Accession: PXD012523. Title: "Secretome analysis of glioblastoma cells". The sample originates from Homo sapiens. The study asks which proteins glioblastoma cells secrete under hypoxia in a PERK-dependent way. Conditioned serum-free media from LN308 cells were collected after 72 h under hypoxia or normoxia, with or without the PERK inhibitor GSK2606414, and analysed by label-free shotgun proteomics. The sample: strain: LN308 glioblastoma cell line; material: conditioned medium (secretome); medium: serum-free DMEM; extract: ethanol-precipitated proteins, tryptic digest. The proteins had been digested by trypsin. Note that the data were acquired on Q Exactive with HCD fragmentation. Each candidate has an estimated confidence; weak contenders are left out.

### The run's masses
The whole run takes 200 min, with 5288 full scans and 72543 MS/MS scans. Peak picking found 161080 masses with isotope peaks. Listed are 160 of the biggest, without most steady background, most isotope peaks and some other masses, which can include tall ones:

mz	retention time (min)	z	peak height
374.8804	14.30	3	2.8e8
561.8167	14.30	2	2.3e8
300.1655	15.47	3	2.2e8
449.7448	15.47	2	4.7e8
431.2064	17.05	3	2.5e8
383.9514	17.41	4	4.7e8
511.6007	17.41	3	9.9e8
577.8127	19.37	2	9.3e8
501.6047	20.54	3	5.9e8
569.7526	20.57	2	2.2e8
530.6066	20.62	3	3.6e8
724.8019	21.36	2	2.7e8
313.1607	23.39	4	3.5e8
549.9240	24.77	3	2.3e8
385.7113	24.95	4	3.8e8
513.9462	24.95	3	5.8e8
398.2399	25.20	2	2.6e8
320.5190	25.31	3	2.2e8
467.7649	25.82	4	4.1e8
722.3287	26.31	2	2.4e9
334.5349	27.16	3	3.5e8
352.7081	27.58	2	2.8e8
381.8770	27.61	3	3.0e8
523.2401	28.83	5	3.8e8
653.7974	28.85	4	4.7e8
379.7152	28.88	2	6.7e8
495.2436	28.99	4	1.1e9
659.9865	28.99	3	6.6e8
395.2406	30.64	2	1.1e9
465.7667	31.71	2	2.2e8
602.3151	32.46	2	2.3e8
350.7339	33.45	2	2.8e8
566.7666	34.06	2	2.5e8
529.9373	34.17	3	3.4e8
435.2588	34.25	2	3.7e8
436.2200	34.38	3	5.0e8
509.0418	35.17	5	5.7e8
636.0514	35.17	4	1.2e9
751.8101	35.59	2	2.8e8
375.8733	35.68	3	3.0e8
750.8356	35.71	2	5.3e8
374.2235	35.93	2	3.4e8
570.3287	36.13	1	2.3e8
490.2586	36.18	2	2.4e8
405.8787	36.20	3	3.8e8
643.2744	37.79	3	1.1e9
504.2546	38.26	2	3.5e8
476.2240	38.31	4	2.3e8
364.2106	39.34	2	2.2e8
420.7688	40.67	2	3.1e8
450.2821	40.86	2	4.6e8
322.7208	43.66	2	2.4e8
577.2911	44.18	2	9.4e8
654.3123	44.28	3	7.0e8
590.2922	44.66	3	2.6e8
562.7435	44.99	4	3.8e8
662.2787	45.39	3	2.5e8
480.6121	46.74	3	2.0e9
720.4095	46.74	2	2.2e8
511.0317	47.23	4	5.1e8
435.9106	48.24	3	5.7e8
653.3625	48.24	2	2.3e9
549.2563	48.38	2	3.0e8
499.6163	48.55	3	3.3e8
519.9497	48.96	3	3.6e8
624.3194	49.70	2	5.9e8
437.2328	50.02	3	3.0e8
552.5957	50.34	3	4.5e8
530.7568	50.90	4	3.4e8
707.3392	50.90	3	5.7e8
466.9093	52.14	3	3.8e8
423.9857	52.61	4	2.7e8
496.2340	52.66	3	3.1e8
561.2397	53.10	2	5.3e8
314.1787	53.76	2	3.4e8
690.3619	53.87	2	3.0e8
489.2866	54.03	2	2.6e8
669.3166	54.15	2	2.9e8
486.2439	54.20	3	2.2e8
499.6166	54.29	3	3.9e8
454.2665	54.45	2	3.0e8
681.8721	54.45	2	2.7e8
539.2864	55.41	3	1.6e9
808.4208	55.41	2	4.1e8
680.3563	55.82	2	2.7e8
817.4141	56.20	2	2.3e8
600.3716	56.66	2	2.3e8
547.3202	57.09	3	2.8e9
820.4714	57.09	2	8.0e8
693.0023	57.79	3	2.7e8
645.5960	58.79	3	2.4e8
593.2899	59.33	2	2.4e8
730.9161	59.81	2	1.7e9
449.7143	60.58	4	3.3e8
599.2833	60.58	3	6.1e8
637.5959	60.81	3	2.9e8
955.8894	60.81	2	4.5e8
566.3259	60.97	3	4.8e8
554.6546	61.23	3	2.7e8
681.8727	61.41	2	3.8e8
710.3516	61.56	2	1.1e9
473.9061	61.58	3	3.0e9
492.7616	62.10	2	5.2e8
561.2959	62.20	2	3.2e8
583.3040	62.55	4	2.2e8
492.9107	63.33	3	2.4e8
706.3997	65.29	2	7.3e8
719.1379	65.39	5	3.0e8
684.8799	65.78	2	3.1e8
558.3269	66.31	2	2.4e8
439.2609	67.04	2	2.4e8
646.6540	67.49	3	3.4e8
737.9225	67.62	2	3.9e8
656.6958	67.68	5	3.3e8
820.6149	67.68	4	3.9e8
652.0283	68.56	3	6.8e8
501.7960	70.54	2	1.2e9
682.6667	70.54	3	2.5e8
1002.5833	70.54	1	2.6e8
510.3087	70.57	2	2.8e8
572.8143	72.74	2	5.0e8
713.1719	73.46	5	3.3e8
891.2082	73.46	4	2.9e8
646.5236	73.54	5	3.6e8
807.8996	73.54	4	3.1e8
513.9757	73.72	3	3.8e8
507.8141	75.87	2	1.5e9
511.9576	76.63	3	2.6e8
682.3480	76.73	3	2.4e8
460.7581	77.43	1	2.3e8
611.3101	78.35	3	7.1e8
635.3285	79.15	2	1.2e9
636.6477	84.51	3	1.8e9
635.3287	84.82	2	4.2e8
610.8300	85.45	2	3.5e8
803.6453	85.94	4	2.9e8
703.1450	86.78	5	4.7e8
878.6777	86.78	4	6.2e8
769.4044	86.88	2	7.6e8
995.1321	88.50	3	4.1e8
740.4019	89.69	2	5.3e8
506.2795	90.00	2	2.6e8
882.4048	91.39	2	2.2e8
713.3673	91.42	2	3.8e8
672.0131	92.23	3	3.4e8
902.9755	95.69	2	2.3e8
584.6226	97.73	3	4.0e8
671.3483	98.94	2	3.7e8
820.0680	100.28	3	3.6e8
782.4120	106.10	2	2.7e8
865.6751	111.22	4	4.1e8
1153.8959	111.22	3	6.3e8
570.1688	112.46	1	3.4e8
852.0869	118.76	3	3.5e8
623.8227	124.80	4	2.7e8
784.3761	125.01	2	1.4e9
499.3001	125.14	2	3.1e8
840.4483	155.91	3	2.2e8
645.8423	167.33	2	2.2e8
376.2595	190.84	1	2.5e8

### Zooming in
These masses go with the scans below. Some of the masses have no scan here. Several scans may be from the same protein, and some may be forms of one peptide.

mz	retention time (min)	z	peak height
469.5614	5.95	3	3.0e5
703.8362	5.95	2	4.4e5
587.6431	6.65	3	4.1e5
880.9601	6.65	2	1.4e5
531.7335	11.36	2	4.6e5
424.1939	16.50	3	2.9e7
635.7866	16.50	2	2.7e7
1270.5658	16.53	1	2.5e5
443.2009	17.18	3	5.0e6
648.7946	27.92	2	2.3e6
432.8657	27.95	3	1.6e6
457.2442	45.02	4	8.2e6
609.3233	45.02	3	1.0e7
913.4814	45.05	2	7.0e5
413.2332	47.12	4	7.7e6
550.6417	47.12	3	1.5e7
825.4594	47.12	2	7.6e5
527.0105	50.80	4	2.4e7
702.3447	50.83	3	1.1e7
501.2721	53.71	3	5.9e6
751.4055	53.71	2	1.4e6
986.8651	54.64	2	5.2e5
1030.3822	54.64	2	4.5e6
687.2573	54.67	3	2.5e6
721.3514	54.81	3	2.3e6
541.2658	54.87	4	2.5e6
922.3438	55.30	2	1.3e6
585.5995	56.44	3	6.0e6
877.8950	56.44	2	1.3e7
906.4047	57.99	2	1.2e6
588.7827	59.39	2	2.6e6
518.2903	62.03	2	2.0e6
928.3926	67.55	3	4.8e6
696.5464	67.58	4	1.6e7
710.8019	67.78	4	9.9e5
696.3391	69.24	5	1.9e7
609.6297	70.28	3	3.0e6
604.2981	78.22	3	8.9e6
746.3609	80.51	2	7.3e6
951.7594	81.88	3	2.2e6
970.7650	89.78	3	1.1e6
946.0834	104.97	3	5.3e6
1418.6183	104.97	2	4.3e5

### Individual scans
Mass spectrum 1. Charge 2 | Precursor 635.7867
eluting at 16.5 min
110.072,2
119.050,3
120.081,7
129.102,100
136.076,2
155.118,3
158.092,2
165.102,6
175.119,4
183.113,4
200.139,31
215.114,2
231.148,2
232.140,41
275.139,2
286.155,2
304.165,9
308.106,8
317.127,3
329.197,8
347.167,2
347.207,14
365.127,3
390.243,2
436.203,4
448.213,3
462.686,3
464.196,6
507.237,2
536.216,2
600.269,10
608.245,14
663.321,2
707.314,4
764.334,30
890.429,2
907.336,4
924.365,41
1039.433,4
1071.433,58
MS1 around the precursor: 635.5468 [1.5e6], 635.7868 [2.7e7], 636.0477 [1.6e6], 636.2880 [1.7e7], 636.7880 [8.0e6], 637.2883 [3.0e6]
Explained peaks: 1071.433: y9, 232.140: y2, 924.365: y8, 200.139: b2, 764.334: y7, 347.207: b3, 608.245: y5, 600.269: y10++, 329.197: b3-H2O, 308.106: internal FC(cam), 120.081: F immonium, 464.196: internal FC(cam)GV, 1039.433: b9, 183.113: b2-NH3, 707.314: y6, 175.119: y1, 436.203: internal KFC(cam), 907.336: y8-NH3, 317.127: internal C(cam)GV, 448.213: y4, 462.686: y8++, 365.127: internal FC(cam)G, 347.167: y3, 158.092: y1-NH3, 507.237: b4, 215.114: y2-NH3, 663.321: b6, 536.216: y9++
Proposed sequence: AKFC(cam)GVC(cam)TDGR
Chance of being right: 0.99

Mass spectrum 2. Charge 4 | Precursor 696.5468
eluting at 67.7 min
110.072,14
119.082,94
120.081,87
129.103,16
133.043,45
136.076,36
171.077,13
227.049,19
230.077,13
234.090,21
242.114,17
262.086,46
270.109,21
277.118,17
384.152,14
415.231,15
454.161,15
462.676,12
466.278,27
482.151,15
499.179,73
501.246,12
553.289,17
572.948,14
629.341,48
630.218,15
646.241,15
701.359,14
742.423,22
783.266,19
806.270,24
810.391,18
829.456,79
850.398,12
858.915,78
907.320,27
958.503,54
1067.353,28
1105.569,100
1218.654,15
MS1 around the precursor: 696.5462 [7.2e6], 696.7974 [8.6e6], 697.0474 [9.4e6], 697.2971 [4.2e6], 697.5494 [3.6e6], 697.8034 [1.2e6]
Explained peaks: 1105.569: y8, 120.081: F immonium, 829.456: y6, 858.915: y14++, 499.179: internal PGDND, 958.503: y7, 629.341: y4, 262.086: b2, 133.043: C(cam) immonium, 136.076: Y immonium, 1067.353: b8, 466.278: y3, 907.320: b7, 742.423: y5, 234.090: a2, 270.109: internal PGD, 783.266: b13++, 810.391: y13++, 553.289: y8++, 277.118: internal FE, 129.103: y1-H2O, 454.161: b7++, 630.218: b5, 415.231: y6++, 1218.654: y9, 110.072: H immonium, 384.152: internal PGDN, 572.948: y14+++, 230.077: internal DN, 850.398: y14-NH3++
Proposed sequence: TC(cam)AC(cam)HYNC(cam)PGDNDIFESLYYRK
Chance of being right: 0.99

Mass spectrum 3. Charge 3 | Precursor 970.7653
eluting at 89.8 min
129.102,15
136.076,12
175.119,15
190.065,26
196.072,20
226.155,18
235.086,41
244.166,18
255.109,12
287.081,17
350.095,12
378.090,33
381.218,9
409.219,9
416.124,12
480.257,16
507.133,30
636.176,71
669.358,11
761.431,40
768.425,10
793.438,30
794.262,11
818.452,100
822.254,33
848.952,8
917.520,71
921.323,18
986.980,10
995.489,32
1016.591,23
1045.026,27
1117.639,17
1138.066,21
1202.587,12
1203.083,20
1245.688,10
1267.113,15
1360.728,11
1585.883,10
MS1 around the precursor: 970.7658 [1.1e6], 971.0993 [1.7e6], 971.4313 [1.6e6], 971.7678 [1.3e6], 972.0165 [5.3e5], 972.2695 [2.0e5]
Explained peaks: 818.452: y8, 917.520: y9, 636.176: b4, 761.431: y7, 822.254: b5, 378.090: b2, 995.489: y18++, 507.133: b3, 793.438: y15++, 1045.026: y19++, 190.065: a1, 1016.591: y10, 1138.066: y20++, 1203.083: y21++ isotope, 921.323: b6, 226.155: internal PK, 1117.639: y11, 480.257: y4, 1267.113: y22++, 175.119: y1, 136.076: Y immonium, 350.095: a2, 1202.587: y21++, 794.262: a5, 1360.728: y13, 669.358: internal PKDQTV, 1245.688: y12, 986.980: y18-NH3++, 1585.883: y15, 381.218: y7++, 409.219: y3, 848.952: y16-H2O++
Proposed sequence: (cam)-C(cam)C(cam)EEWVC(cam)DEPKDQTVVGPALAAYR
Chance of being right: 0.90

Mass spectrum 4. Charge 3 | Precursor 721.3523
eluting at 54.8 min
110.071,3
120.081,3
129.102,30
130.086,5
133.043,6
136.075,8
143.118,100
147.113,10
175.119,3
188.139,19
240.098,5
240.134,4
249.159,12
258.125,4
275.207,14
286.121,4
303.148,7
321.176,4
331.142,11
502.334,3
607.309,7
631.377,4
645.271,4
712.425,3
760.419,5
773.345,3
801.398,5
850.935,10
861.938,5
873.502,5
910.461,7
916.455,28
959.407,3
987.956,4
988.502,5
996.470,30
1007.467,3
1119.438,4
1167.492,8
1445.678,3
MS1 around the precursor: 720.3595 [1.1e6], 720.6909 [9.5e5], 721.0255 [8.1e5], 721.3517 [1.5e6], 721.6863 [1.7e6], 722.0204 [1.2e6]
Explained peaks: 143.118: a1, 996.470: y16++, 129.102: y1-H2O, 916.455: y15++, 275.207: y2, 331.142: b2, 147.113: y1, 850.935: y14++, 303.148: a2, 133.043: C(cam) immonium, 801.398: y13++, 130.086: y1-NH3, 873.502: y7, 760.419: y6, 631.377: y5, 987.956: y16-NH3++, 645.271: b10++, 502.334: y4
Proposed sequence: (cam)-LC(cam)MVRPC(cam)EADLEENIKK
Chance of being right: 0.85

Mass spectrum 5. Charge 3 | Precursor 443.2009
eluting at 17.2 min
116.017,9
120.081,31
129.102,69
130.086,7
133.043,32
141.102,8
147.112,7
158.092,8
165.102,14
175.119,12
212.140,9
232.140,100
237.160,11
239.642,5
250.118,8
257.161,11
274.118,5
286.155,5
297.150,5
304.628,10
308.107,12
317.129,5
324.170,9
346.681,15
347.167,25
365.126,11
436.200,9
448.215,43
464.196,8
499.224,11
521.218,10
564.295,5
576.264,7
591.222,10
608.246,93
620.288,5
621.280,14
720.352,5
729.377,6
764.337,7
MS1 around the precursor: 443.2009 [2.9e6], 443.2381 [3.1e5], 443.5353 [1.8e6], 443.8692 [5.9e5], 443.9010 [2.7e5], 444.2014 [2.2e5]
Relative to scan 1, the neutral mass is about 57.02 Da heavier. Shared peaks include scan 1's y1, y2, y3, y4, y5 and y7. Shifted by that mass: scan 1's b2 to 257.161, b6 to 720.352.
Explained peaks: 232.140: y2, 608.246: y5, 448.215: y4, 133.043: C(cam) immonium, 120.081: b2-H2O++, 347.167: y3, 621.280: b5, 175.119: y1, 308.107: internal FC(cam), 365.126: internal FC(cam)G, 257.161: b2, 591.222: y5-NH3, 304.628: y5++, 436.200: internal KFC(cam), 464.196: internal FC(cam)GV, 158.092: y1-NH3, 764.337: y7, 274.118: b4-NH3++, 317.129: internal C(cam)GV, 720.352: b6
Proposed sequence: (cam)-AKFC(cam)GVC(cam)TDGR
Chance of being right: 0.65
Other possibilities: AK(cam)FC(cam)GVC(cam)TDGR - 0.10

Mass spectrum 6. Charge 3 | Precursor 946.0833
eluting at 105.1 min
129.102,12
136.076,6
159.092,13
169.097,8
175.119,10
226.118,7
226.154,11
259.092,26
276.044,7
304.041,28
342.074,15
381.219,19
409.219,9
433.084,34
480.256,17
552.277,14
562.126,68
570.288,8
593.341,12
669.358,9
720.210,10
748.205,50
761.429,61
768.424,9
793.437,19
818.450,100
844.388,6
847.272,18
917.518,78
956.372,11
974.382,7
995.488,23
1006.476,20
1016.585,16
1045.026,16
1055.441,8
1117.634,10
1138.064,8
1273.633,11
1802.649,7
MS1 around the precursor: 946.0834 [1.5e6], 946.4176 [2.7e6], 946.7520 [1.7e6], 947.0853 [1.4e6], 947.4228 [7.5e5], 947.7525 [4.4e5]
Compared with scan 3, the neutral mass is about 74.05 Da lighter. Shared peaks include that scan's y8, y9, y10, y11, y15++, y18++, y19++ and y20++. Moved by the same mass: that scan's b2 to 304.041, b3 to 433.084, b4 to 562.126, b5 to 748.205, b6 to 847.272.
Explained peaks: 818.450: y8, 917.518: y9, 562.126: b4, 761.429: y7, 748.205: b5, 433.084: b3, 304.041: b2, 259.092: internal EE, 995.488: y18++, 381.219: y7++, 793.437: y15++, 847.272: b6, 480.256: y4, 1045.026: y19++, 1016.585: y10, 159.092: W immonium, 593.341: y5, 226.154: internal PK, 175.119: y1, 1117.634: y11, 720.210: a5, 669.358: internal PKDQTV, 409.219: y3, 570.288: internal PKDQT, 1138.064: y20++, 169.097: internal PA, 276.044: a2, 1802.649: b14-H2O, 226.118: internal GPA, 136.076: Y immonium
Proposed sequence: C(pyrocam)C(cam)EEWVC(cam)DEPKDQTVVGPALAAYR
Chance of being right: 0.90

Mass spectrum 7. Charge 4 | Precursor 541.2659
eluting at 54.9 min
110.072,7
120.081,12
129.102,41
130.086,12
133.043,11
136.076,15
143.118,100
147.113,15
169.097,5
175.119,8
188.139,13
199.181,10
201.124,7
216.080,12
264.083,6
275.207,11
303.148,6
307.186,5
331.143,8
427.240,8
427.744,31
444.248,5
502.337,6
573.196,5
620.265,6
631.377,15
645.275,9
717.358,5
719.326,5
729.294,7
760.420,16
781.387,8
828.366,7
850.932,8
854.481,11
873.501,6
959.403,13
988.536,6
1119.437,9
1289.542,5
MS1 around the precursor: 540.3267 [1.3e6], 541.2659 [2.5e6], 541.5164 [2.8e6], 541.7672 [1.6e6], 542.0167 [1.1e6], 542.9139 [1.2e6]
The same neutral mass as scan 4, in a different charge state and at about the same time. Recurring here: that scan's b10++, y1, y2, y4, y5, y6, y7 and y14++.
Explained peaks: 143.118: a1, 129.102: y1-H2O, 760.420: y6, 631.377: y5, 147.113: y1, 130.086: y1-NH3, 133.043: C(cam) immonium, 275.207: y2, 645.275: b10++, 331.143: b2, 850.932: y14++, 988.536: y8, 873.501: y7, 303.148: a2, 502.337: y4, 307.186: y5-H2O++, 573.196: internal PC(cam)EAD, 1289.542: b10, 717.358: b5
Proposed sequence: (cam)-LC(cam)MVRPC(cam)EADLEENIKK
Chance of being right: 0.90

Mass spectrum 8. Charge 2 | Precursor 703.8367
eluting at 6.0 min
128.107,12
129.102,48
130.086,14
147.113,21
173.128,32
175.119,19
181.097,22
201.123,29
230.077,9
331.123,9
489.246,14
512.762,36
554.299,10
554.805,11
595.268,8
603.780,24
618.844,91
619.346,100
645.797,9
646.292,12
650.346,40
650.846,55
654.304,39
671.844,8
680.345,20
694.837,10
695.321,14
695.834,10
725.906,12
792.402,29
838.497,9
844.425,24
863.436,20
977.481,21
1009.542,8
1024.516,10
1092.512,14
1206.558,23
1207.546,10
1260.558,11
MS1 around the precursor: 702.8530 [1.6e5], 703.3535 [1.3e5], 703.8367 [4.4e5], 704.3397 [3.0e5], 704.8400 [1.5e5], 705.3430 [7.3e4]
Explained peaks: 129.102: y1-H2O, 654.304: y11++, 173.128: a2, 201.123: b2, 792.402: y6, 603.780: y10++, 1206.558: y10, 147.113: y1, 977.481: y8, 863.436: y7, 1092.512: y9, 489.246: y8++, 695.321: prec-NH3++, 130.086: y1-NH3, 1260.558: b11, 694.837: prec-H2O++, 645.797: y11-NH3++, 331.123: internal TND, 595.268: y10-NH3++
Proposed sequence: VTNDNASC(cam)RLEK
Chance of being right: 0.99

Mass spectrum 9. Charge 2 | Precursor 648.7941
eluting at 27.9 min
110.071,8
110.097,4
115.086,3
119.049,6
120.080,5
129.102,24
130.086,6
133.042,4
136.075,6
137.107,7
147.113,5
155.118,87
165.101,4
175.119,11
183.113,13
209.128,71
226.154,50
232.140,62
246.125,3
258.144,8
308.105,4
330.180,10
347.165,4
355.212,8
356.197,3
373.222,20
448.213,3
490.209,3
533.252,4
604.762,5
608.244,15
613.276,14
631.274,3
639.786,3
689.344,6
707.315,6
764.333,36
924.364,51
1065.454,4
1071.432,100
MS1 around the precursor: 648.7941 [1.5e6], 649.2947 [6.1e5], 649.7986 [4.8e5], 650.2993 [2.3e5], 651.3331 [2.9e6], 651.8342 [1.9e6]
Relative to scan 1, this peptide measures about 26.01 Da heavier. Recurring here: scan 1's y2, y3, y4, y5, y6, y7, y8 and y9. Moved by the same mass: that scan's b2 to 226.154, b3 to 373.222, b4 to 533.252, b6 to 689.344, b9 to 1065.454.
Explained peaks: 1071.432: y9, 209.128: b2-NH3, 232.140: y2, 924.364: y8, 226.154: b2, 764.333: y7, 373.222: b3, 608.244: y5, 175.119: y1, 355.212: b3-H2O, 689.344: b6, 707.315: y6, 120.080: F immonium, 1065.454: b9, 533.252: b4, 133.042: C(cam) immonium, 347.165: y3, 308.105: internal FC(cam), 356.197: b3-NH3, 448.213: y4, 639.786: prec-H2O++
Proposed sequence: (+26)-AKFC(cam)GVC(cam)TDGR
Chance of being right: 0.85

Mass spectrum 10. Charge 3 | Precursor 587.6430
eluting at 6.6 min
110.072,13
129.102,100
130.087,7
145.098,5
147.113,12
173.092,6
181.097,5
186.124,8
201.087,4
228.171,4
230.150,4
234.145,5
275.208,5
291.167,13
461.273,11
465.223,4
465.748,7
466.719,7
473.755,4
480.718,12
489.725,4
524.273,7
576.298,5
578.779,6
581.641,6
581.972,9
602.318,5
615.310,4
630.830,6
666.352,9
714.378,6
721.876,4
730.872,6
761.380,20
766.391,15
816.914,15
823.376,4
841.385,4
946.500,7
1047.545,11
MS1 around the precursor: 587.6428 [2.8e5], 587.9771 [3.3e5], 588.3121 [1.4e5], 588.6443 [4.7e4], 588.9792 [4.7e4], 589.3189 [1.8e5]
Explained peaks: 129.102: y1-H2O, 761.380: y8, 816.914: y18++, 766.391: y17++, 291.167: y3, 147.113: y1, 461.273: y5, 1047.545: y11, 666.352: y15++, 581.972: prec-NH3+++, 186.124: internal GK, 130.087: y1-NH3, 524.273: y11++, 946.500: y10, 730.872: y16++, 714.378: b8, 173.092: internal TA, 630.830: y14++, 581.641: prec-H2O+++, 602.318: y13++, 234.145: y2, 145.098: internal TA-CO, 576.298: y6, 230.150: b2, 615.310: b7, 473.755: y10++, 201.087: internal AE
Proposed sequence: KTAEAGGVTGKGQDGIGSK
Chance of being right: 0.99

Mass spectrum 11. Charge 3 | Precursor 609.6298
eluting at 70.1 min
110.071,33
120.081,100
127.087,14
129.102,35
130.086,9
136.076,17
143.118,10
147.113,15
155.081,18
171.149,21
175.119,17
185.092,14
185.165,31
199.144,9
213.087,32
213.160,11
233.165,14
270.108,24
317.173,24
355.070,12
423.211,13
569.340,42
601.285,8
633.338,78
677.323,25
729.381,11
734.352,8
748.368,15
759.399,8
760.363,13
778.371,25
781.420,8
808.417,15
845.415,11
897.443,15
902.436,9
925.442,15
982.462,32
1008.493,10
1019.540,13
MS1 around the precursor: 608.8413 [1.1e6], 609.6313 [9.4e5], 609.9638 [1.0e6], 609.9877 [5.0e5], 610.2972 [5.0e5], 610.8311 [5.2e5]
Explained peaks: 120.081: F immonium, 633.338: y5, 569.340: y5-CH4SO, 982.462: b8, 213.087: internal PD, 677.323: b5, 778.371: b6, 270.108: internal GPD, 317.173: y5++, 155.081: internal GP, 136.076: Y immonium, 175.119: y1, 897.443: a7, 748.368: y6, 925.442: b7, 185.092: internal PD-CO, 127.087: internal GP-CO, 423.211: y7++, 760.363: b6-H2O, 845.415: y7, 902.436: y8, 781.420: y7-CH4SO
Proposed sequence: YRLEDTFGPDPTM(ox)IR
Chance of being right: 0.80
Other possibilities: YRLEDTFGPDP(ox)TMIR - 0.20

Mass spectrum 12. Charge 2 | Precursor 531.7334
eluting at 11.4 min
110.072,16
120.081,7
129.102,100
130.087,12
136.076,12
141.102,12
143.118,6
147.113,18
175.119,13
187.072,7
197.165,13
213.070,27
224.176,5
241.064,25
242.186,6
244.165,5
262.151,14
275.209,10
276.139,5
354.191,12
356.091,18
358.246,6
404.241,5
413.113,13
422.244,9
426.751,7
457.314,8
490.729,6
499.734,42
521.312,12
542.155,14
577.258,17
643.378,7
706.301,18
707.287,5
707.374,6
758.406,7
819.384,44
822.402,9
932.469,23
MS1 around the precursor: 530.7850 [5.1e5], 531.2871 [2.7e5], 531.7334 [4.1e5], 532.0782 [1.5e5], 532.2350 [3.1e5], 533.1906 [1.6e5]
Explained peaks: 129.102: y1-H2O, 499.734: prec-CH4SO++, 213.070: a2, 241.064: b2, 147.113: y1, 356.091: b3, 542.155: b5, 413.113: b4, 354.191: y6++, 130.087: y1-NH3, 521.312: y4, 275.209: y2, 822.402: y7, 422.244: y3, 457.314: y4-CH4SO, 643.378: y6-CH4SO, 758.406: y7-CH4SO, 707.374: y6, 358.246: y3-CH4SO
Proposed sequence: C(pyrocam)PDGEVM(ox)KK
Chance of being right: 0.75

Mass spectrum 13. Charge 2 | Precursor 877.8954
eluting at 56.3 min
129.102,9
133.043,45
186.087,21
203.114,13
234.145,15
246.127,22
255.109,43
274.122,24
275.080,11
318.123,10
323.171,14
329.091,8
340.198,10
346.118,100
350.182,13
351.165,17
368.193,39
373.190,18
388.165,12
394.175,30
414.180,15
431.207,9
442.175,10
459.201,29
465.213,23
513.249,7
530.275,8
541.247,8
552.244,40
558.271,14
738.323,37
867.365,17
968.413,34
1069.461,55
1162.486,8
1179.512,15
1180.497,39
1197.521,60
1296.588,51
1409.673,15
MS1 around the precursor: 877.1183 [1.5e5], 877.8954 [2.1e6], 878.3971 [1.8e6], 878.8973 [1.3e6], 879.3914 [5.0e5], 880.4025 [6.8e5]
Explained peaks: 346.118: b3, 1197.521: y10, 1069.461: y9, 1296.588: y11, 133.043: C(cam) immonium, 552.244: y5, 1180.497: y10-NH3, 738.323: y6, 968.413: y8, 394.175: y3, 459.201: b4, 274.122: internal C(cam)L, 465.213: y4, 246.127: internal C(cam)L-CO, 186.087: b2, 373.190: internal C(cam)LV, 867.365: y7, 1409.673: y12, 1179.512: y10-H2O, 234.145: y2, 558.271: b5, 388.165: internal NC(cam)L, 275.080: internal NC(cam), 442.175: b4-NH3, 318.123: a3, 431.207: a4, 129.102: y1-H2O, 541.247: b5-NH3, 530.275: a5, 329.091: b3-NH3
Proposed sequence: ANC(cam)LVQTTEWSAC(cam)SK
Chance of being right: 0.99

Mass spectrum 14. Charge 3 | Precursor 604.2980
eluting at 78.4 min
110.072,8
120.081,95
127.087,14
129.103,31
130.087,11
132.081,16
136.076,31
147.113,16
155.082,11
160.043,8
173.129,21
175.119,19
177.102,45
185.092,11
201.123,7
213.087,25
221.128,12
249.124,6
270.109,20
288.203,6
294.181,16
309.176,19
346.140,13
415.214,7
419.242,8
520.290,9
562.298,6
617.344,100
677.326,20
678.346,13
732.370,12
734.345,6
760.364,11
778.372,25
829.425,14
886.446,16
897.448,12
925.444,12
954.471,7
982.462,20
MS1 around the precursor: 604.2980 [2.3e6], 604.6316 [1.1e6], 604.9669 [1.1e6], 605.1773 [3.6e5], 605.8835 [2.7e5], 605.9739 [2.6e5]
Explained peaks: 617.344: y5, 120.081: F immonium, 136.076: Y immonium, 213.087: internal PD, 778.372: b6, 270.109: internal GPD, 677.326: b5, 982.462: b8, 175.119: y1, 309.176: y5++, 886.446: y8, 829.425: y7, 127.087: internal GP-CO, 732.370: y6, 897.448: a7, 221.128: internal TF-CO, 925.444: b7, 185.092: internal PD-CO, 155.082: internal GP, 760.364: b6-H2O, 520.290: y4, 419.242: y3, 415.214: y7++, 954.471: a8, 288.203: y2, 249.124: internal TF, 562.298: b4
Proposed sequence: YRLEDTFGPDPTMIR
Chance of being right: 0.99

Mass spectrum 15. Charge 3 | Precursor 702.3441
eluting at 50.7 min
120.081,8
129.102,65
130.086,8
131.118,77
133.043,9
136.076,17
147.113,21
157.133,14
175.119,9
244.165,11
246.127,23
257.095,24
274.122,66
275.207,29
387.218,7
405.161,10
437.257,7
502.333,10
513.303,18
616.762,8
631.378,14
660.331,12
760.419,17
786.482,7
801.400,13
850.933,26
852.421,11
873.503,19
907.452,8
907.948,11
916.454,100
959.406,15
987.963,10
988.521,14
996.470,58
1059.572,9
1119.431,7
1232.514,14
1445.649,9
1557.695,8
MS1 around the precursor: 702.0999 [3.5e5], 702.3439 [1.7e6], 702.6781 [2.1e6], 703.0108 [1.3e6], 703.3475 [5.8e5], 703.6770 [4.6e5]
Compared with scan 7, this peptide measures about 57.02 Da lighter. Shared peaks include that scan's y1, y2, y4, y5, y6, y7, y8 and y14++. Shifted by that mass, divided by the ion's charge: scan 7's b2 to 274.122, b5 to 660.331, b10 to 1232.514, b10++ to 616.762.
Explained peaks: 916.454: y15++, 274.122: b2, 129.102: y1-H2O, 996.470: y16++, 275.207: y2, 850.933: y14++, 246.127: a2, 147.113: y1, 873.503: y7, 760.419: y6, 988.521: y8, 631.378: y5, 1232.514: b10, 801.400: y13++, 660.331: b5, 907.948: y15-NH3++, 987.963: y16-NH3++, 405.161: b3, 502.333: y4, 133.043: C(cam) immonium, 1059.572: y9, 130.086: y1-NH3, 616.762: b10++, 907.452: y15-H2O++, 387.218: internal MVR, 437.257: y7++
Proposed sequence: LC(cam)MVRPC(cam)EADLEENIKK
Chance of being right: 0.99

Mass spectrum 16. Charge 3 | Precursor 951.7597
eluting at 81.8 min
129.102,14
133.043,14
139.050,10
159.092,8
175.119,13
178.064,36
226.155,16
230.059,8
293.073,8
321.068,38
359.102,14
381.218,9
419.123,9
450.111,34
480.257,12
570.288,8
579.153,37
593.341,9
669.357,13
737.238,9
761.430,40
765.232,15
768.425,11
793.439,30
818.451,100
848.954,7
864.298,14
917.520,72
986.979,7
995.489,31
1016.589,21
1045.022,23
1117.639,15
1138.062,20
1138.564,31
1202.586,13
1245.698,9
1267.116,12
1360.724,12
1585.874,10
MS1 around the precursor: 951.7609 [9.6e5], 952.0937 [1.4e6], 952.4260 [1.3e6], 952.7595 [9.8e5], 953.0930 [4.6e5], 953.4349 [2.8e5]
Against scan 3, the neutral mass is about 57.02 Da lighter. The peaks in common include scan 3's y13, y15, y15++, y18++, y19++, y20++, y21++ and y22++. Shifted by that mass: that scan's b2 to 321.068, b3 to 450.111, b4 to 579.153, b5 to 765.232, b6 to 864.298.
Explained peaks: 818.451: y8, 917.520: y9, 761.430: y7, 321.068: b2, 579.153: b4, 450.111: b3, 995.489: y18++, 1138.564: y20++ isotope, 793.439: y15++, 1045.022: y19++, 1016.589: y10, 1138.062: y20++, 226.155: internal PK, 765.232: b5, 1117.639: y11, 133.043: a1, 864.298: b6, 1202.586: y21++, 669.357: internal PKDQTV, 175.119: y1, 480.257: y4, 1360.724: y13, 1267.116: y22++, 1585.874: y15, 1245.698: y12, 419.123: internal C(cam)EE, 381.218: y7++, 737.238: a5, 593.341: y5, 570.288: internal PKDQT, 159.092: W immonium, 293.073: a2, 848.954: y16-H2O++, 986.979: y18-NH3++
Proposed sequence: C(cam)C(cam)EEWVC(cam)DEPKDQTVVGPALAAYR
Chance of being right: 0.99

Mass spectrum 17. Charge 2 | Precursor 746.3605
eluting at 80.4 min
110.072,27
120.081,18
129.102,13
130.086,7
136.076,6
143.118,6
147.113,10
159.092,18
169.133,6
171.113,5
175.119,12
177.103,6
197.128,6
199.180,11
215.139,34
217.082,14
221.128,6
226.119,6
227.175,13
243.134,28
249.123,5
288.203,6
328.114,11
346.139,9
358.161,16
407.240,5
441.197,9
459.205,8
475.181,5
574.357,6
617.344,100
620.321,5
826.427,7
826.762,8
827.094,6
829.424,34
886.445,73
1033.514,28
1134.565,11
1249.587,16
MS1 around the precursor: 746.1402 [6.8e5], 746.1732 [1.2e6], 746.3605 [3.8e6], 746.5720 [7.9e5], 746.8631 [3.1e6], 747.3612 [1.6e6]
Against scan 14, this peptide measures about 319.17 Da lighter. Shared peaks include scan 14's y1, y2, y5, y7 and y8. Moved by the same mass: that scan's b4 to 243.134 (b2 here), b5 to 358.161 (b3 here), b6 to 459.205 (b4 here).
Explained peaks: 617.344: y5, 886.445: y8, 829.424: y7, 215.139: a2, 243.134: b2, 1033.514: y9, 120.081: F immonium, 1249.587: y11, 358.161: b3, 217.082: internal DT, 175.119: y1, 1134.565: y10, 441.197: b4-H2O, 459.205: b4, 288.203: y2, 221.128: internal TF-CO, 249.123: internal TF
Proposed sequence: LEDTFGPDPTMIR
Chance of being right: 0.99

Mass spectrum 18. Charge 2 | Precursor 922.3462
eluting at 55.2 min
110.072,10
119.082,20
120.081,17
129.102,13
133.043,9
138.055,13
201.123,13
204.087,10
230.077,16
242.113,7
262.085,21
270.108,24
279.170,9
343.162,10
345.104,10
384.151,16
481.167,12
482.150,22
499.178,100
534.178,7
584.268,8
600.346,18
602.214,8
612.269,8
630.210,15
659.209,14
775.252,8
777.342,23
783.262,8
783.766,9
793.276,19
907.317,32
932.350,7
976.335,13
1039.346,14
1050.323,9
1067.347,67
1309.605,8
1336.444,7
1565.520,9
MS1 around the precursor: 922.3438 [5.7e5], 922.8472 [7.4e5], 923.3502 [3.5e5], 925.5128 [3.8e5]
Against scan 2, this peptide measures about 939.48 Da lighter. The peaks in common include scan 2's b2, b5, b7, b8 and b13++. Shifted by that mass: scan 2's y9 to 279.170 (y2 here).
Explained peaks: 499.178: internal PGDND, 1067.347: b8, 907.317: b7, 270.108: internal PGD, 777.342: y7, 262.085: b2, 793.276: b6, 120.081: F immonium, 384.151: internal PGDN, 230.077: internal DN, 630.210: b5, 1039.346: a8, 343.162: internal NDI, 110.072: H immonium, 345.104: internal DND, 1565.520: b13, 279.170: y2, 1050.323: b8-NH3, 133.043: C(cam) immonium, 783.766: b13++ isotope, 602.214: b10-H2O++, 783.262: b13++, 534.178: b8++, 1336.444: b11
Proposed sequence: TC(cam)AC(cam)HYNC(cam)PGDNDIF
Chance of being right: 0.99

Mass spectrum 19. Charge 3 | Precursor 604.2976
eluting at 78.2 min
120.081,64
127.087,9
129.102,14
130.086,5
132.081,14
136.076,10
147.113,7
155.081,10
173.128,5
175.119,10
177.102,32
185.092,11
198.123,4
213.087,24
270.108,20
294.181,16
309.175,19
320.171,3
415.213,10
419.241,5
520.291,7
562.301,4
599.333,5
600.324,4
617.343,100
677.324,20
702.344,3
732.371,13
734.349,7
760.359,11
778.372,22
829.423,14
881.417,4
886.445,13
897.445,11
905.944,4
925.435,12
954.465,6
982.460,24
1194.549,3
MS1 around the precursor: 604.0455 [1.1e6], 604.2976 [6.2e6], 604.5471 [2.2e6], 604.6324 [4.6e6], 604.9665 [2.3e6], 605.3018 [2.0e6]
The same precursor as scan 14 and at about the same time. Recurring here: scan 14's y3, y4, y5, y5++, y6, y7, y7++ and y8.
Explained peaks: 617.343: y5, 120.081: F immonium, 982.460: b8, 213.087: internal PD, 778.372: b6, 270.108: internal GPD, 677.324: b5, 309.175: y5++, 829.423: y7, 886.445: y8, 732.371: y6, 925.435: b7, 897.445: a7, 760.359: b6-H2O, 185.092: internal PD-CO, 415.213: y7++, 155.081: internal GP, 136.076: Y immonium, 175.119: y1, 127.087: internal GP-CO, 520.291: y4, 954.465: a8, 419.241: y3, 599.333: y5-H2O, 562.301: b4, 905.944: prec++, 320.171: b2, 1194.549: b10
Proposed sequence: YRLEDTFGPDPTMIR
Chance of being right: 0.99

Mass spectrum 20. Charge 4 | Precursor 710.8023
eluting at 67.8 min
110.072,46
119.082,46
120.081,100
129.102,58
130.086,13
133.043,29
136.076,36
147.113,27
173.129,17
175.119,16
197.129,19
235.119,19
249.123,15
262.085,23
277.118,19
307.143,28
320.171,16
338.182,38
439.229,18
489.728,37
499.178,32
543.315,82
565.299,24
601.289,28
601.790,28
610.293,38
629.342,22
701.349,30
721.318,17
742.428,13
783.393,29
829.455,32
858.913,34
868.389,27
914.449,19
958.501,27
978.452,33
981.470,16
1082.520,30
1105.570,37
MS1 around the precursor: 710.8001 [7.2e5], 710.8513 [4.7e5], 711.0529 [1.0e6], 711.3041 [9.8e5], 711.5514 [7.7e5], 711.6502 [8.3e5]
Explained peaks: 120.081: F immonium, 129.102: y1-H2O, 110.072: H immonium, 1105.570: y8, 136.076: Y immonium, 858.913: y14++, 499.178: internal PGDND, 829.455: y6, 133.043: C(cam) immonium, 147.113: y1, 958.501: y7, 262.085: b2, 629.342: y4, 320.171: y7+++, 742.428: y5, 130.086: y1-NH3
Proposed sequence: TC(cam)AC(cam)H(cam)YNC(cam)PGDNDIFESLYYRK
Chance of being right: 0.35

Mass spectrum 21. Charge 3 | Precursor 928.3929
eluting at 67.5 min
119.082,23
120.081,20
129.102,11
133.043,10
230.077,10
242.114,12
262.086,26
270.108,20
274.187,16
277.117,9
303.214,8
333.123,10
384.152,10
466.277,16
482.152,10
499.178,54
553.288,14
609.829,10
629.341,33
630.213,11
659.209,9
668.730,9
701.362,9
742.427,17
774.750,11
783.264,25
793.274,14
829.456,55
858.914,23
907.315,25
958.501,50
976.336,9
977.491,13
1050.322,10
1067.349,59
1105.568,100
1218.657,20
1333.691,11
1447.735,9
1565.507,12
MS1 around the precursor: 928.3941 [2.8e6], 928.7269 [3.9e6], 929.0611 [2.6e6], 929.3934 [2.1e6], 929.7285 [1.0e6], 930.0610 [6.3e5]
Same neutral mass as scan 2, in a different charge state and at about the same time. The peaks in common include scan 2's y4, y5, y6, y7, y8, y8++, y9 and y14++.
Explained peaks: 1105.568: y8, 1067.349: b8, 829.456: y6, 499.178: internal PGDND, 958.501: y7, 629.341: y4, 262.086: b2, 783.264: b13++, 907.315: b7, 858.914: y14++, 120.081: F immonium, 1218.657: y9, 270.108: internal PGD, 742.427: y5, 466.277: y3, 553.288: y8++, 793.274: b6, 1565.507: b13, 129.102: y1-H2O, 630.213: b5, 774.750: b13-NH3++, 230.077: internal DN, 384.152: internal PGDN, 133.043: C(cam) immonium, 609.829: y9++, 1050.322: b8-NH3, 333.123: b3, 668.730: b11++, 277.117: internal FE, 303.214: y2
Proposed sequence: TC(cam)AC(cam)HYNC(cam)PGDNDIFESLYYRK
Chance of being right: 0.99

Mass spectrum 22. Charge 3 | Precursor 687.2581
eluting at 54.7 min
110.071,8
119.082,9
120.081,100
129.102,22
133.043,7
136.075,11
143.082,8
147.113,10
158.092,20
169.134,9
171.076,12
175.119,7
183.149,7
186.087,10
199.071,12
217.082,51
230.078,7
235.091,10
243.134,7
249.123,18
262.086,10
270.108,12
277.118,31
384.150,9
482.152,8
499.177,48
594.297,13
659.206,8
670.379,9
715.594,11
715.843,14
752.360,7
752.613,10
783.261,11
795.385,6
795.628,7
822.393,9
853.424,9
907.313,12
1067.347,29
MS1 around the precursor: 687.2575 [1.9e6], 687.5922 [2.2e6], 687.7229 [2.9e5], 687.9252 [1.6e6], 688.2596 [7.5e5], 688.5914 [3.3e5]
Compared with scan 18, this peptide measures about 216.07 Da heavier. Shared peaks include scan 18's b2, b7, b8 and b13++.
Explained peaks: 120.081: F immonium, 217.082: y2-H2O, 499.177: internal PGDND, 1067.347: b8, 270.108: internal PGD, 907.313: b7, 136.075: Y immonium, 783.261: b13++, 262.086: b2, 235.091: y2, 384.150: internal PGDN, 110.071: H immonium, 133.043: C(cam) immonium
Proposed sequence: TC(cam)AC(cam)HYNC(cam)PGDNDIFES
Chance of being right: 0.90

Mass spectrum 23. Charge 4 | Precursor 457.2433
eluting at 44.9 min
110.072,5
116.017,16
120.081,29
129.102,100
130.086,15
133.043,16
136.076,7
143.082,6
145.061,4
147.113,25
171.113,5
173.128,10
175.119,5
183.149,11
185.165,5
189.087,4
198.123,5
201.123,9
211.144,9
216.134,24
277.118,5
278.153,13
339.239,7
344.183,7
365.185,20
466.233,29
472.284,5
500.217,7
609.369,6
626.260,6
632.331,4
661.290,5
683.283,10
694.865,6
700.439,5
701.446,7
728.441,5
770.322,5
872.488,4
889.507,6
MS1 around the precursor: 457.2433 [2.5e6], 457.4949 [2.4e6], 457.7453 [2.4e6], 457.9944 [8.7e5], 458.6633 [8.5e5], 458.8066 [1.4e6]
Explained peaks: 129.102: y1-H2O, 120.081: F immonium, 466.233: y4, 147.113: y1, 365.185: y3, 133.043: C(cam) immonium, 130.086: y1-NH3, 278.153: y2, 173.128: a2, 683.283: y6, 201.123: b2, 339.239: internal KPI, 626.260: y5, 770.322: y7, 472.284: b8++
Proposed sequence: ISKPIKFELSGC(cam)TSMK
Chance of being right: 0.99

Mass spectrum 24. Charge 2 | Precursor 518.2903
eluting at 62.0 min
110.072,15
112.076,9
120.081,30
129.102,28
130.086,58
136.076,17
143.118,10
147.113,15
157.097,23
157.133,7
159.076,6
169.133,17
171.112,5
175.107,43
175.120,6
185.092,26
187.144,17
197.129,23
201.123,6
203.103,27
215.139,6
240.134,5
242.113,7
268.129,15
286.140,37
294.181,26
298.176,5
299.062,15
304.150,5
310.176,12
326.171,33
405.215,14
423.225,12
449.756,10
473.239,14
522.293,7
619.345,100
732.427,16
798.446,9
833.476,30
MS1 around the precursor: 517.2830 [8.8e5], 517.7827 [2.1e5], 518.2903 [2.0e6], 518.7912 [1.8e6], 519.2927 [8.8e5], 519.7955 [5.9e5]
Explained peaks: 619.345: y5, 130.086: y1-NH3, 175.107: a2, 286.140: b3-H2O, 326.171: internal PVE, 833.476: y7, 120.081: F immonium, 129.102: y1-H2O, 203.103: b2, 185.092: b2-H2O, 294.181: y2, 197.129: internal PV, 187.144: internal TL-CO, 169.133: internal PV-CO, 732.427: y6, 147.113: y1, 405.215: y3-H2O, 473.239: internal PVEF, 310.176: y5++, 423.225: y3, 522.293: y4, 215.139: internal TL, 304.150: b3
Proposed sequence: TTTLPVEFK
Chance of being right: 0.99

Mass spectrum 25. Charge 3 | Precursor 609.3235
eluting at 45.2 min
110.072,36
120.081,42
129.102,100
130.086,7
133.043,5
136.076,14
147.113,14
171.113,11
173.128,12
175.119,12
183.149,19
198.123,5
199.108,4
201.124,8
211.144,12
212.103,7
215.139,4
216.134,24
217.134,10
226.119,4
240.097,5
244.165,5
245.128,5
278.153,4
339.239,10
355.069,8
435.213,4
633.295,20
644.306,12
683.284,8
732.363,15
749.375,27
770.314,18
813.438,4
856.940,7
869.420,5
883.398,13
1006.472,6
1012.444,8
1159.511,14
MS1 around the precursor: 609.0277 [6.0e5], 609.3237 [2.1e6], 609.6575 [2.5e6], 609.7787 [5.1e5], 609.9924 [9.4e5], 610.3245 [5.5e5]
Same neutral mass as scan 23, at another charge and at about the same time. Recurring here: that scan's b2, y1, y2, y6 and y7.
Explained peaks: 129.102: y1-H2O, 120.081: F immonium, 749.375: y13++, 770.314: y7, 147.113: y1, 1159.511: y10, 883.398: y8, 644.306: y11++, 173.128: a2, 339.239: internal KPI, 683.284: y6, 1012.444: y9, 201.124: b2, 856.940: y15++, 130.086: y1-NH3, 133.043: C(cam) immonium, 278.153: y2
Proposed sequence: ISKPIKFELSGC(cam)TSMK
Chance of being right: 0.99

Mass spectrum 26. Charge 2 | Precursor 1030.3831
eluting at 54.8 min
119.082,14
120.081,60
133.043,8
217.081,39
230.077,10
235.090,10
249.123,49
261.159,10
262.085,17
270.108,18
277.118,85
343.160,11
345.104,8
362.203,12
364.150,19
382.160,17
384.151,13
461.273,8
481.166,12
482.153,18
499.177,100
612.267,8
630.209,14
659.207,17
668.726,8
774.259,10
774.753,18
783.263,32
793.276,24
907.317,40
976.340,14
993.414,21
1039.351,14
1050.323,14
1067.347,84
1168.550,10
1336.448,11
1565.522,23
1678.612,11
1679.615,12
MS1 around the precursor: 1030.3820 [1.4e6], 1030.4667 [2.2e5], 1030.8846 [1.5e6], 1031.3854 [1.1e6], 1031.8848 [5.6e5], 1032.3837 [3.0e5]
Same neutral mass as scan 22, in a different charge state and at about the same time. The peaks in common include scan 22's b2, b7, b8, b13++ and y2.
Explained peaks: 499.177: internal PGDND, 277.118: internal FE, 1067.347: b8, 120.081: F immonium, 249.123: internal FE-CO, 907.317: b7, 217.081: y2-H2O, 783.263: b13++, 793.276: b6, 1565.522: b13, 993.414: y9, 364.150: y3-H2O, 270.108: internal PGD, 774.753: b13-NH3++, 382.160: y3, 262.085: b2, 630.209: b5, 1050.323: b8-NH3, 1039.351: a8, 384.151: internal PGDN, 1679.615: b14 isotope, 343.160: internal NDI, 1678.612: b14, 1336.448: b11, 774.259: b13-H2O++, 261.159: internal IF, 230.077: internal DN, 235.090: y2, 345.104: internal DND, 668.726: b11++, 133.043: C(cam) immonium
Proposed sequence: TC(cam)AC(cam)HYNC(cam)PGDNDIFES
Chance of being right: 0.99

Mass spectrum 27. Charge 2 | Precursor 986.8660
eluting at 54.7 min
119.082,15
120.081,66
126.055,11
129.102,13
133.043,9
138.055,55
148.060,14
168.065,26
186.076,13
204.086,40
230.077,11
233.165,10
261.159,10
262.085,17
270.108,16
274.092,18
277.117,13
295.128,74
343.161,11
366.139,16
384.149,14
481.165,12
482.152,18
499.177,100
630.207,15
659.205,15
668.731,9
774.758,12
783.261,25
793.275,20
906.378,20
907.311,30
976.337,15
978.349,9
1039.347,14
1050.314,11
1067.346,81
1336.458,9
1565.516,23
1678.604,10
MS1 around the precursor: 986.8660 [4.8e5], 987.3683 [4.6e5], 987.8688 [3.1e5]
Relative to scan 26, this peptide measures about 87.03 Da lighter. The two peak together, so the shorter may have broken off the longer in the ion source. The peaks in common include scan 26's b6, b7, b8, b11, b11++, b13, b13++ and b14. Shifted by that mass: that scan's y2 to 148.060 (y1 here), y3 to 295.128 (y2 here), y9 to 906.378 (y8 here).
Explained peaks: 499.177: internal PGDND, 1067.346: b8, 295.128: y2, 120.081: F immonium, 907.311: b7, 783.261: b13++, 1565.516: b13, 793.275: b6, 906.378: y8, 262.085: b2, 270.108: internal PGD, 630.207: b5, 384.149: internal PGDN, 148.060: y1, 1039.347: a8, 277.117: y2-H2O, 1050.314: b8-NH3, 230.077: internal DN, 343.161: internal NDI, 1678.604: b14, 233.165: internal IF-CO, 261.159: internal IF, 1336.458: b11, 978.349: prec-NH3++, 133.043: C(cam) immonium, 668.731: b11++
Proposed sequence: TC(cam)AC(cam)HYNC(cam)PGDNDIFE
Chance of being right: 0.99

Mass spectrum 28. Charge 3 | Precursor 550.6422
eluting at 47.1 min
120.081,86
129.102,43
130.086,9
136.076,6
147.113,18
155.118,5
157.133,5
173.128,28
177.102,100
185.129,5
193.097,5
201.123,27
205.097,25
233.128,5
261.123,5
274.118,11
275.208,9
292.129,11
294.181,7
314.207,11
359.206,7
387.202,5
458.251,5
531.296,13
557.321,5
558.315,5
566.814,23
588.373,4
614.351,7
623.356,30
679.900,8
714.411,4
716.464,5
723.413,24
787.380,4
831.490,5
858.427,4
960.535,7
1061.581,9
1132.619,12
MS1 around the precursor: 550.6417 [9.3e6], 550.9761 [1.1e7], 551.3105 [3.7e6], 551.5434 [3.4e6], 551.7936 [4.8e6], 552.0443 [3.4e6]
Explained peaks: 177.102: a2, 120.081: F immonium, 129.102: y1-H2O, 623.356: y11++, 173.128: internal SL-CO, 201.123: internal SL, 205.097: b2, 723.413: y13++, 566.814: y10++, 147.113: y1, 531.296: y9++, 1132.619: y10, 292.129: b3, 274.118: b3-H2O, 314.207: internal SLL, 130.086: y1-NH3, 1061.581: y9, 275.208: y2, 679.900: y12++, 614.351: y11-H2O++, 960.535: y8, 387.202: b4-H2O, 716.464: y6, 185.129: internal LA, 157.133: internal LA-CO, 831.490: y7, 714.411: y13-H2O++, 588.373: y5
Proposed sequence: GFSLLATEDKEALKK
Chance of being right: 0.99

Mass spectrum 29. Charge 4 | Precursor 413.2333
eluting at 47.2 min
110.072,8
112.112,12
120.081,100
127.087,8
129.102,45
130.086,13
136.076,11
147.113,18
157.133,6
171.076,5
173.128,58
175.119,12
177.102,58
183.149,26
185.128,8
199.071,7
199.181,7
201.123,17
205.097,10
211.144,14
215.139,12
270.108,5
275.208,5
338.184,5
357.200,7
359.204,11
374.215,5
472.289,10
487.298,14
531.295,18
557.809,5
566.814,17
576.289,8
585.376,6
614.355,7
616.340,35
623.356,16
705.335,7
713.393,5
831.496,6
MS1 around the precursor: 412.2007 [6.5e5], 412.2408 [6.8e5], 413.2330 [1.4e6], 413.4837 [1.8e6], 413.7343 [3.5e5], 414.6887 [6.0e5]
The same neutral mass as scan 28, in a different charge state and at about the same time. The peaks in common include that scan's b2, y1, y2, y7, y9++, y10++ and y11++.
Explained peaks: 120.081: F immonium, 177.102: a2, 173.128: internal SL-CO, 129.102: y1-H2O, 531.295: y9++, 147.113: y1, 201.123: internal SL, 566.814: y10++, 623.356: y11++, 130.086: y1-NH3, 205.097: b2, 185.128: internal LA, 614.355: y11-H2O++, 157.133: internal LA-CO, 831.496: y7, 275.208: y2, 557.809: y10-H2O++
Proposed sequence: GFSLLATEDKEALKK
Chance of being right: 0.99

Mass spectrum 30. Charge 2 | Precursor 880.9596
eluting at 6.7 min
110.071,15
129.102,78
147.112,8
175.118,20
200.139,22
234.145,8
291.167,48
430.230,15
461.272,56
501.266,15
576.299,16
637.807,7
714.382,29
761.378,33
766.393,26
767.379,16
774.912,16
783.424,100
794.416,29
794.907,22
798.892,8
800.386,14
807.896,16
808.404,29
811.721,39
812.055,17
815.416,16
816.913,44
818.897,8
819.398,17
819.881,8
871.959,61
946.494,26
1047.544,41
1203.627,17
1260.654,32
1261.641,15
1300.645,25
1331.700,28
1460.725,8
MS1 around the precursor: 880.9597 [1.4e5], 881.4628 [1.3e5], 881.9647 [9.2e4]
Same neutral mass as scan 10, in a different charge state and at about the same time. Shared peaks include that scan's y3, y5, y6, y8, y10, y11, y17++ and y18++.
Explained peaks: 129.102: y1-H2O, 871.959: prec-H2O++, 461.272: y5, 291.167: y3, 816.913: y18++, 1047.544: y11, 761.378: y8, 1260.654: y14, 808.404: y18-NH3++, 714.382: b8, 1331.700: y15, 946.494: y10, 766.393: y17++, 1300.645: b14, 1203.627: y13, 815.416: b9, 576.299: y6, 501.266: b5, 430.230: b4, 147.112: y1, 1460.725: y16, 234.145: y2
Proposed sequence: KTAEAGGVTGKGQDGIGSK
Chance of being right: 0.99

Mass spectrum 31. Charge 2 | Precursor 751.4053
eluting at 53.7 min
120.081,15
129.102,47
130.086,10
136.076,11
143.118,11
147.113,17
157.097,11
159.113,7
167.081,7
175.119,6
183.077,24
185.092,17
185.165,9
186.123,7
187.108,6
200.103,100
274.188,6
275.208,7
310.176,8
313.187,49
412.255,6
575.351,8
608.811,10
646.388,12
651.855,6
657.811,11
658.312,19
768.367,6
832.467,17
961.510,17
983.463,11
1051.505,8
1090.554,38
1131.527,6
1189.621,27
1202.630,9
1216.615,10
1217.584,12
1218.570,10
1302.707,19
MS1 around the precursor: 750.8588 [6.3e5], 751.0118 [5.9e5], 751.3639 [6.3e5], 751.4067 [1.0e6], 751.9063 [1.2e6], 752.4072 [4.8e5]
Explained peaks: 200.103: b2, 313.187: b3, 129.102: y1-H2O, 1090.554: y9, 1189.621: y10, 183.077: b2-NH3, 1302.707: y11, 147.113: y1, 832.467: y7, 961.510: y8, 646.388: y6, 130.086: y1-NH3, 575.351: y5, 159.113: internal SV-CO, 275.208: y2, 651.855: y11++, 187.108: internal SV, 412.255: b4
Proposed sequence: AQLVEEWANSVKK
Chance of being right: 0.99

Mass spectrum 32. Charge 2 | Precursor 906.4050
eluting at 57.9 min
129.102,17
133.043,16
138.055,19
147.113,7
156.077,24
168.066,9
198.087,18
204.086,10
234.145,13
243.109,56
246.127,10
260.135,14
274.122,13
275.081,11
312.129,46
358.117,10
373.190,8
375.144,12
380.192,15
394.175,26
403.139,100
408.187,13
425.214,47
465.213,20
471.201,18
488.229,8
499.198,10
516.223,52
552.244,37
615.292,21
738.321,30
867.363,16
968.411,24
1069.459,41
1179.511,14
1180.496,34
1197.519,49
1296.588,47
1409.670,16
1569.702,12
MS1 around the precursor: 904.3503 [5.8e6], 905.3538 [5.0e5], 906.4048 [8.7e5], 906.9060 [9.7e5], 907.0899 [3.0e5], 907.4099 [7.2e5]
Relative to scan 13, the neutral mass is about 57.02 Da heavier. The peaks in common include that scan's y5, y6, y7, y8, y9, y10, y11 and y12. Moved by the same mass: scan 13's b2 to 243.109, b3 to 403.139, b4 to 516.223, b5 to 615.292.
Explained peaks: 403.139: b3, 243.109: b2, 516.223: b4, 1197.519: y10, 1296.588: y11, 1069.459: y9, 552.244: y5, 1180.496: y10-NH3, 738.321: y6, 394.175: y3, 968.411: y8, 615.292: b5, 465.213: y4, 129.102: y1-H2O, 1409.670: y12, 133.043: C(cam) immonium, 867.363: y7, 1179.511: y10-H2O, 274.122: internal C(cam)L, 234.145: y2, 1569.702: y13, 375.144: a3, 275.081: internal NC(cam), 246.127: internal C(cam)L-CO, 499.198: b4-NH3, 488.229: a4, 373.190: internal C(cam)LV, 147.113: y1
Proposed sequence: (cam)-ANC(cam)LVQTTEWSAC(cam)SK
Chance of being right: 0.70

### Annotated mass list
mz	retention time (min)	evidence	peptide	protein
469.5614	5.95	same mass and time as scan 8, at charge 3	VTNDNASC(cam)RLEK	CCN2
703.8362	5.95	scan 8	VTNDNASC(cam)RLEK	CCN2
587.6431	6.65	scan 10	KTAEAGGVTGKGQDGIGSK	PARP1
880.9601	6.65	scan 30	KTAEAGGVTGKGQDGIGSK	PARP1
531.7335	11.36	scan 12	C(pyrocam)PDGEVM(ox)KK (uncertain)	CCN2, if the peptide is right
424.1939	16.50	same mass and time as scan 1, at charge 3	AKFC(cam)GVC(cam)TDGR	CCN2
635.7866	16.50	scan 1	AKFC(cam)GVC(cam)TDGR	CCN2
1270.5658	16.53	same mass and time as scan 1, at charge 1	AKFC(cam)GVC(cam)TDGR	CCN2
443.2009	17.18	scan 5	(cam)-AKFC(cam)GVC(cam)TDGR (uncertain)	CCN2, if the peptide is right
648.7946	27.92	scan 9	(+26)-AKFC(cam)GVC(cam)TDGR	CCN2
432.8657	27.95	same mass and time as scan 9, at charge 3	(+26)-AKFC(cam)GVC(cam)TDGR	CCN2
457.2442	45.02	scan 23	ISKPIKFELSGC(cam)TSMK	CCN2
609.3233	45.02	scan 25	ISKPIKFELSGC(cam)TSMK	CCN2
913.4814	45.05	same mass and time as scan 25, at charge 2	ISKPIKFELSGC(cam)TSMK	CCN2
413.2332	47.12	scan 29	GFSLLATEDKEALKK	PARP1
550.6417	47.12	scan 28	GFSLLATEDKEALKK	PARP1
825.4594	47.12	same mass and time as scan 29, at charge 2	GFSLLATEDKEALKK	PARP1
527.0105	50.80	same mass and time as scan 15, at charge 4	LC(cam)MVRPC(cam)EADLEENIKK	CCN2
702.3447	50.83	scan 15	LC(cam)MVRPC(cam)EADLEENIKK	CCN2
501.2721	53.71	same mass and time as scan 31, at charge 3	AQLVEEWANSVKK	SERPINI1
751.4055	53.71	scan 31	AQLVEEWANSVKK	SERPINI1
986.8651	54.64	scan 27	TC(cam)AC(cam)HYNC(cam)PGDNDIFE	CCN2
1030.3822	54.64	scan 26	TC(cam)AC(cam)HYNC(cam)PGDNDIFES	CCN2
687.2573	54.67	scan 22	TC(cam)AC(cam)HYNC(cam)PGDNDIFES	CCN2
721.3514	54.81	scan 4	(cam)-LC(cam)MVRPC(cam)EADLEENIKK	CCN2
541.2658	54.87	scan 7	(cam)-LC(cam)MVRPC(cam)EADLEENIKK	CCN2
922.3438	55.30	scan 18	TC(cam)AC(cam)HYNC(cam)PGDNDIF	CCN2
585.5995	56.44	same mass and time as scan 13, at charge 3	ANC(cam)LVQTTEWSAC(cam)SK	CCN2
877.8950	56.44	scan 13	ANC(cam)LVQTTEWSAC(cam)SK	CCN2
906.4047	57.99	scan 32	(cam)-ANC(cam)LVQTTEWSAC(cam)SK (uncertain)	CCN2, if the peptide is right
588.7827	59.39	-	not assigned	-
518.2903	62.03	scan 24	TTTLPVEFK	CCN2
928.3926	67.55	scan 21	TC(cam)AC(cam)HYNC(cam)PGDNDIFESLYYRK	CCN2
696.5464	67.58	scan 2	TC(cam)AC(cam)HYNC(cam)PGDNDIFESLYYRK	CCN2
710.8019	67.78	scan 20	TC(cam)AC(cam)H(cam)YNC(cam)PGDNDIFESLYYRK (only a guess)	CCN2, if the peptide is right
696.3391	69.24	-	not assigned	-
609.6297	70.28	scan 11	YRLEDTFGPDPTM(ox)IR (site uncertain)	CCN2
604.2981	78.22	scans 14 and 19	YRLEDTFGPDPTMIR	CCN2
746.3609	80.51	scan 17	LEDTFGPDPTMIR	CCN2
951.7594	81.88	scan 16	C(cam)C(cam)EEWVC(cam)DEPKDQTVVGPALAAYR	CCN2
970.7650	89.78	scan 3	(cam)-C(cam)C(cam)EEWVC(cam)DEPKDQTVVGPALAAYR	CCN2
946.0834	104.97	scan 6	C(pyrocam)C(cam)EEWVC(cam)DEPKDQTVVGPALAAYR	CCN2
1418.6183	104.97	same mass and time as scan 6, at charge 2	C(pyrocam)C(cam)EEWVC(cam)DEPKDQTVVGPALAAYR	CCN2

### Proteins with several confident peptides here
- Scans 1, 2, 3, 4, 6, 7, 8, 9, 11, 13, 14, 15, 16, 17, 18, 19, 21, 22, 23, 24, 25, 26 and 27: 13 peptides of CCN family member 2 (CCN2, P29279). These scans cover residues 160-211, 221-232, 236-252, 262-277, 281-291, 298-306 and 322-343 of its 349 residues. Scans 5, 12, 20 and 32 may belong here too.
- Scans 10, 28, 29 and 30: 2 peptides of Poly [ADP-ribose] polymerase 1 (PARP1, P09874). These scans cover residues 87-105 and 183-197 of its 1014 residues.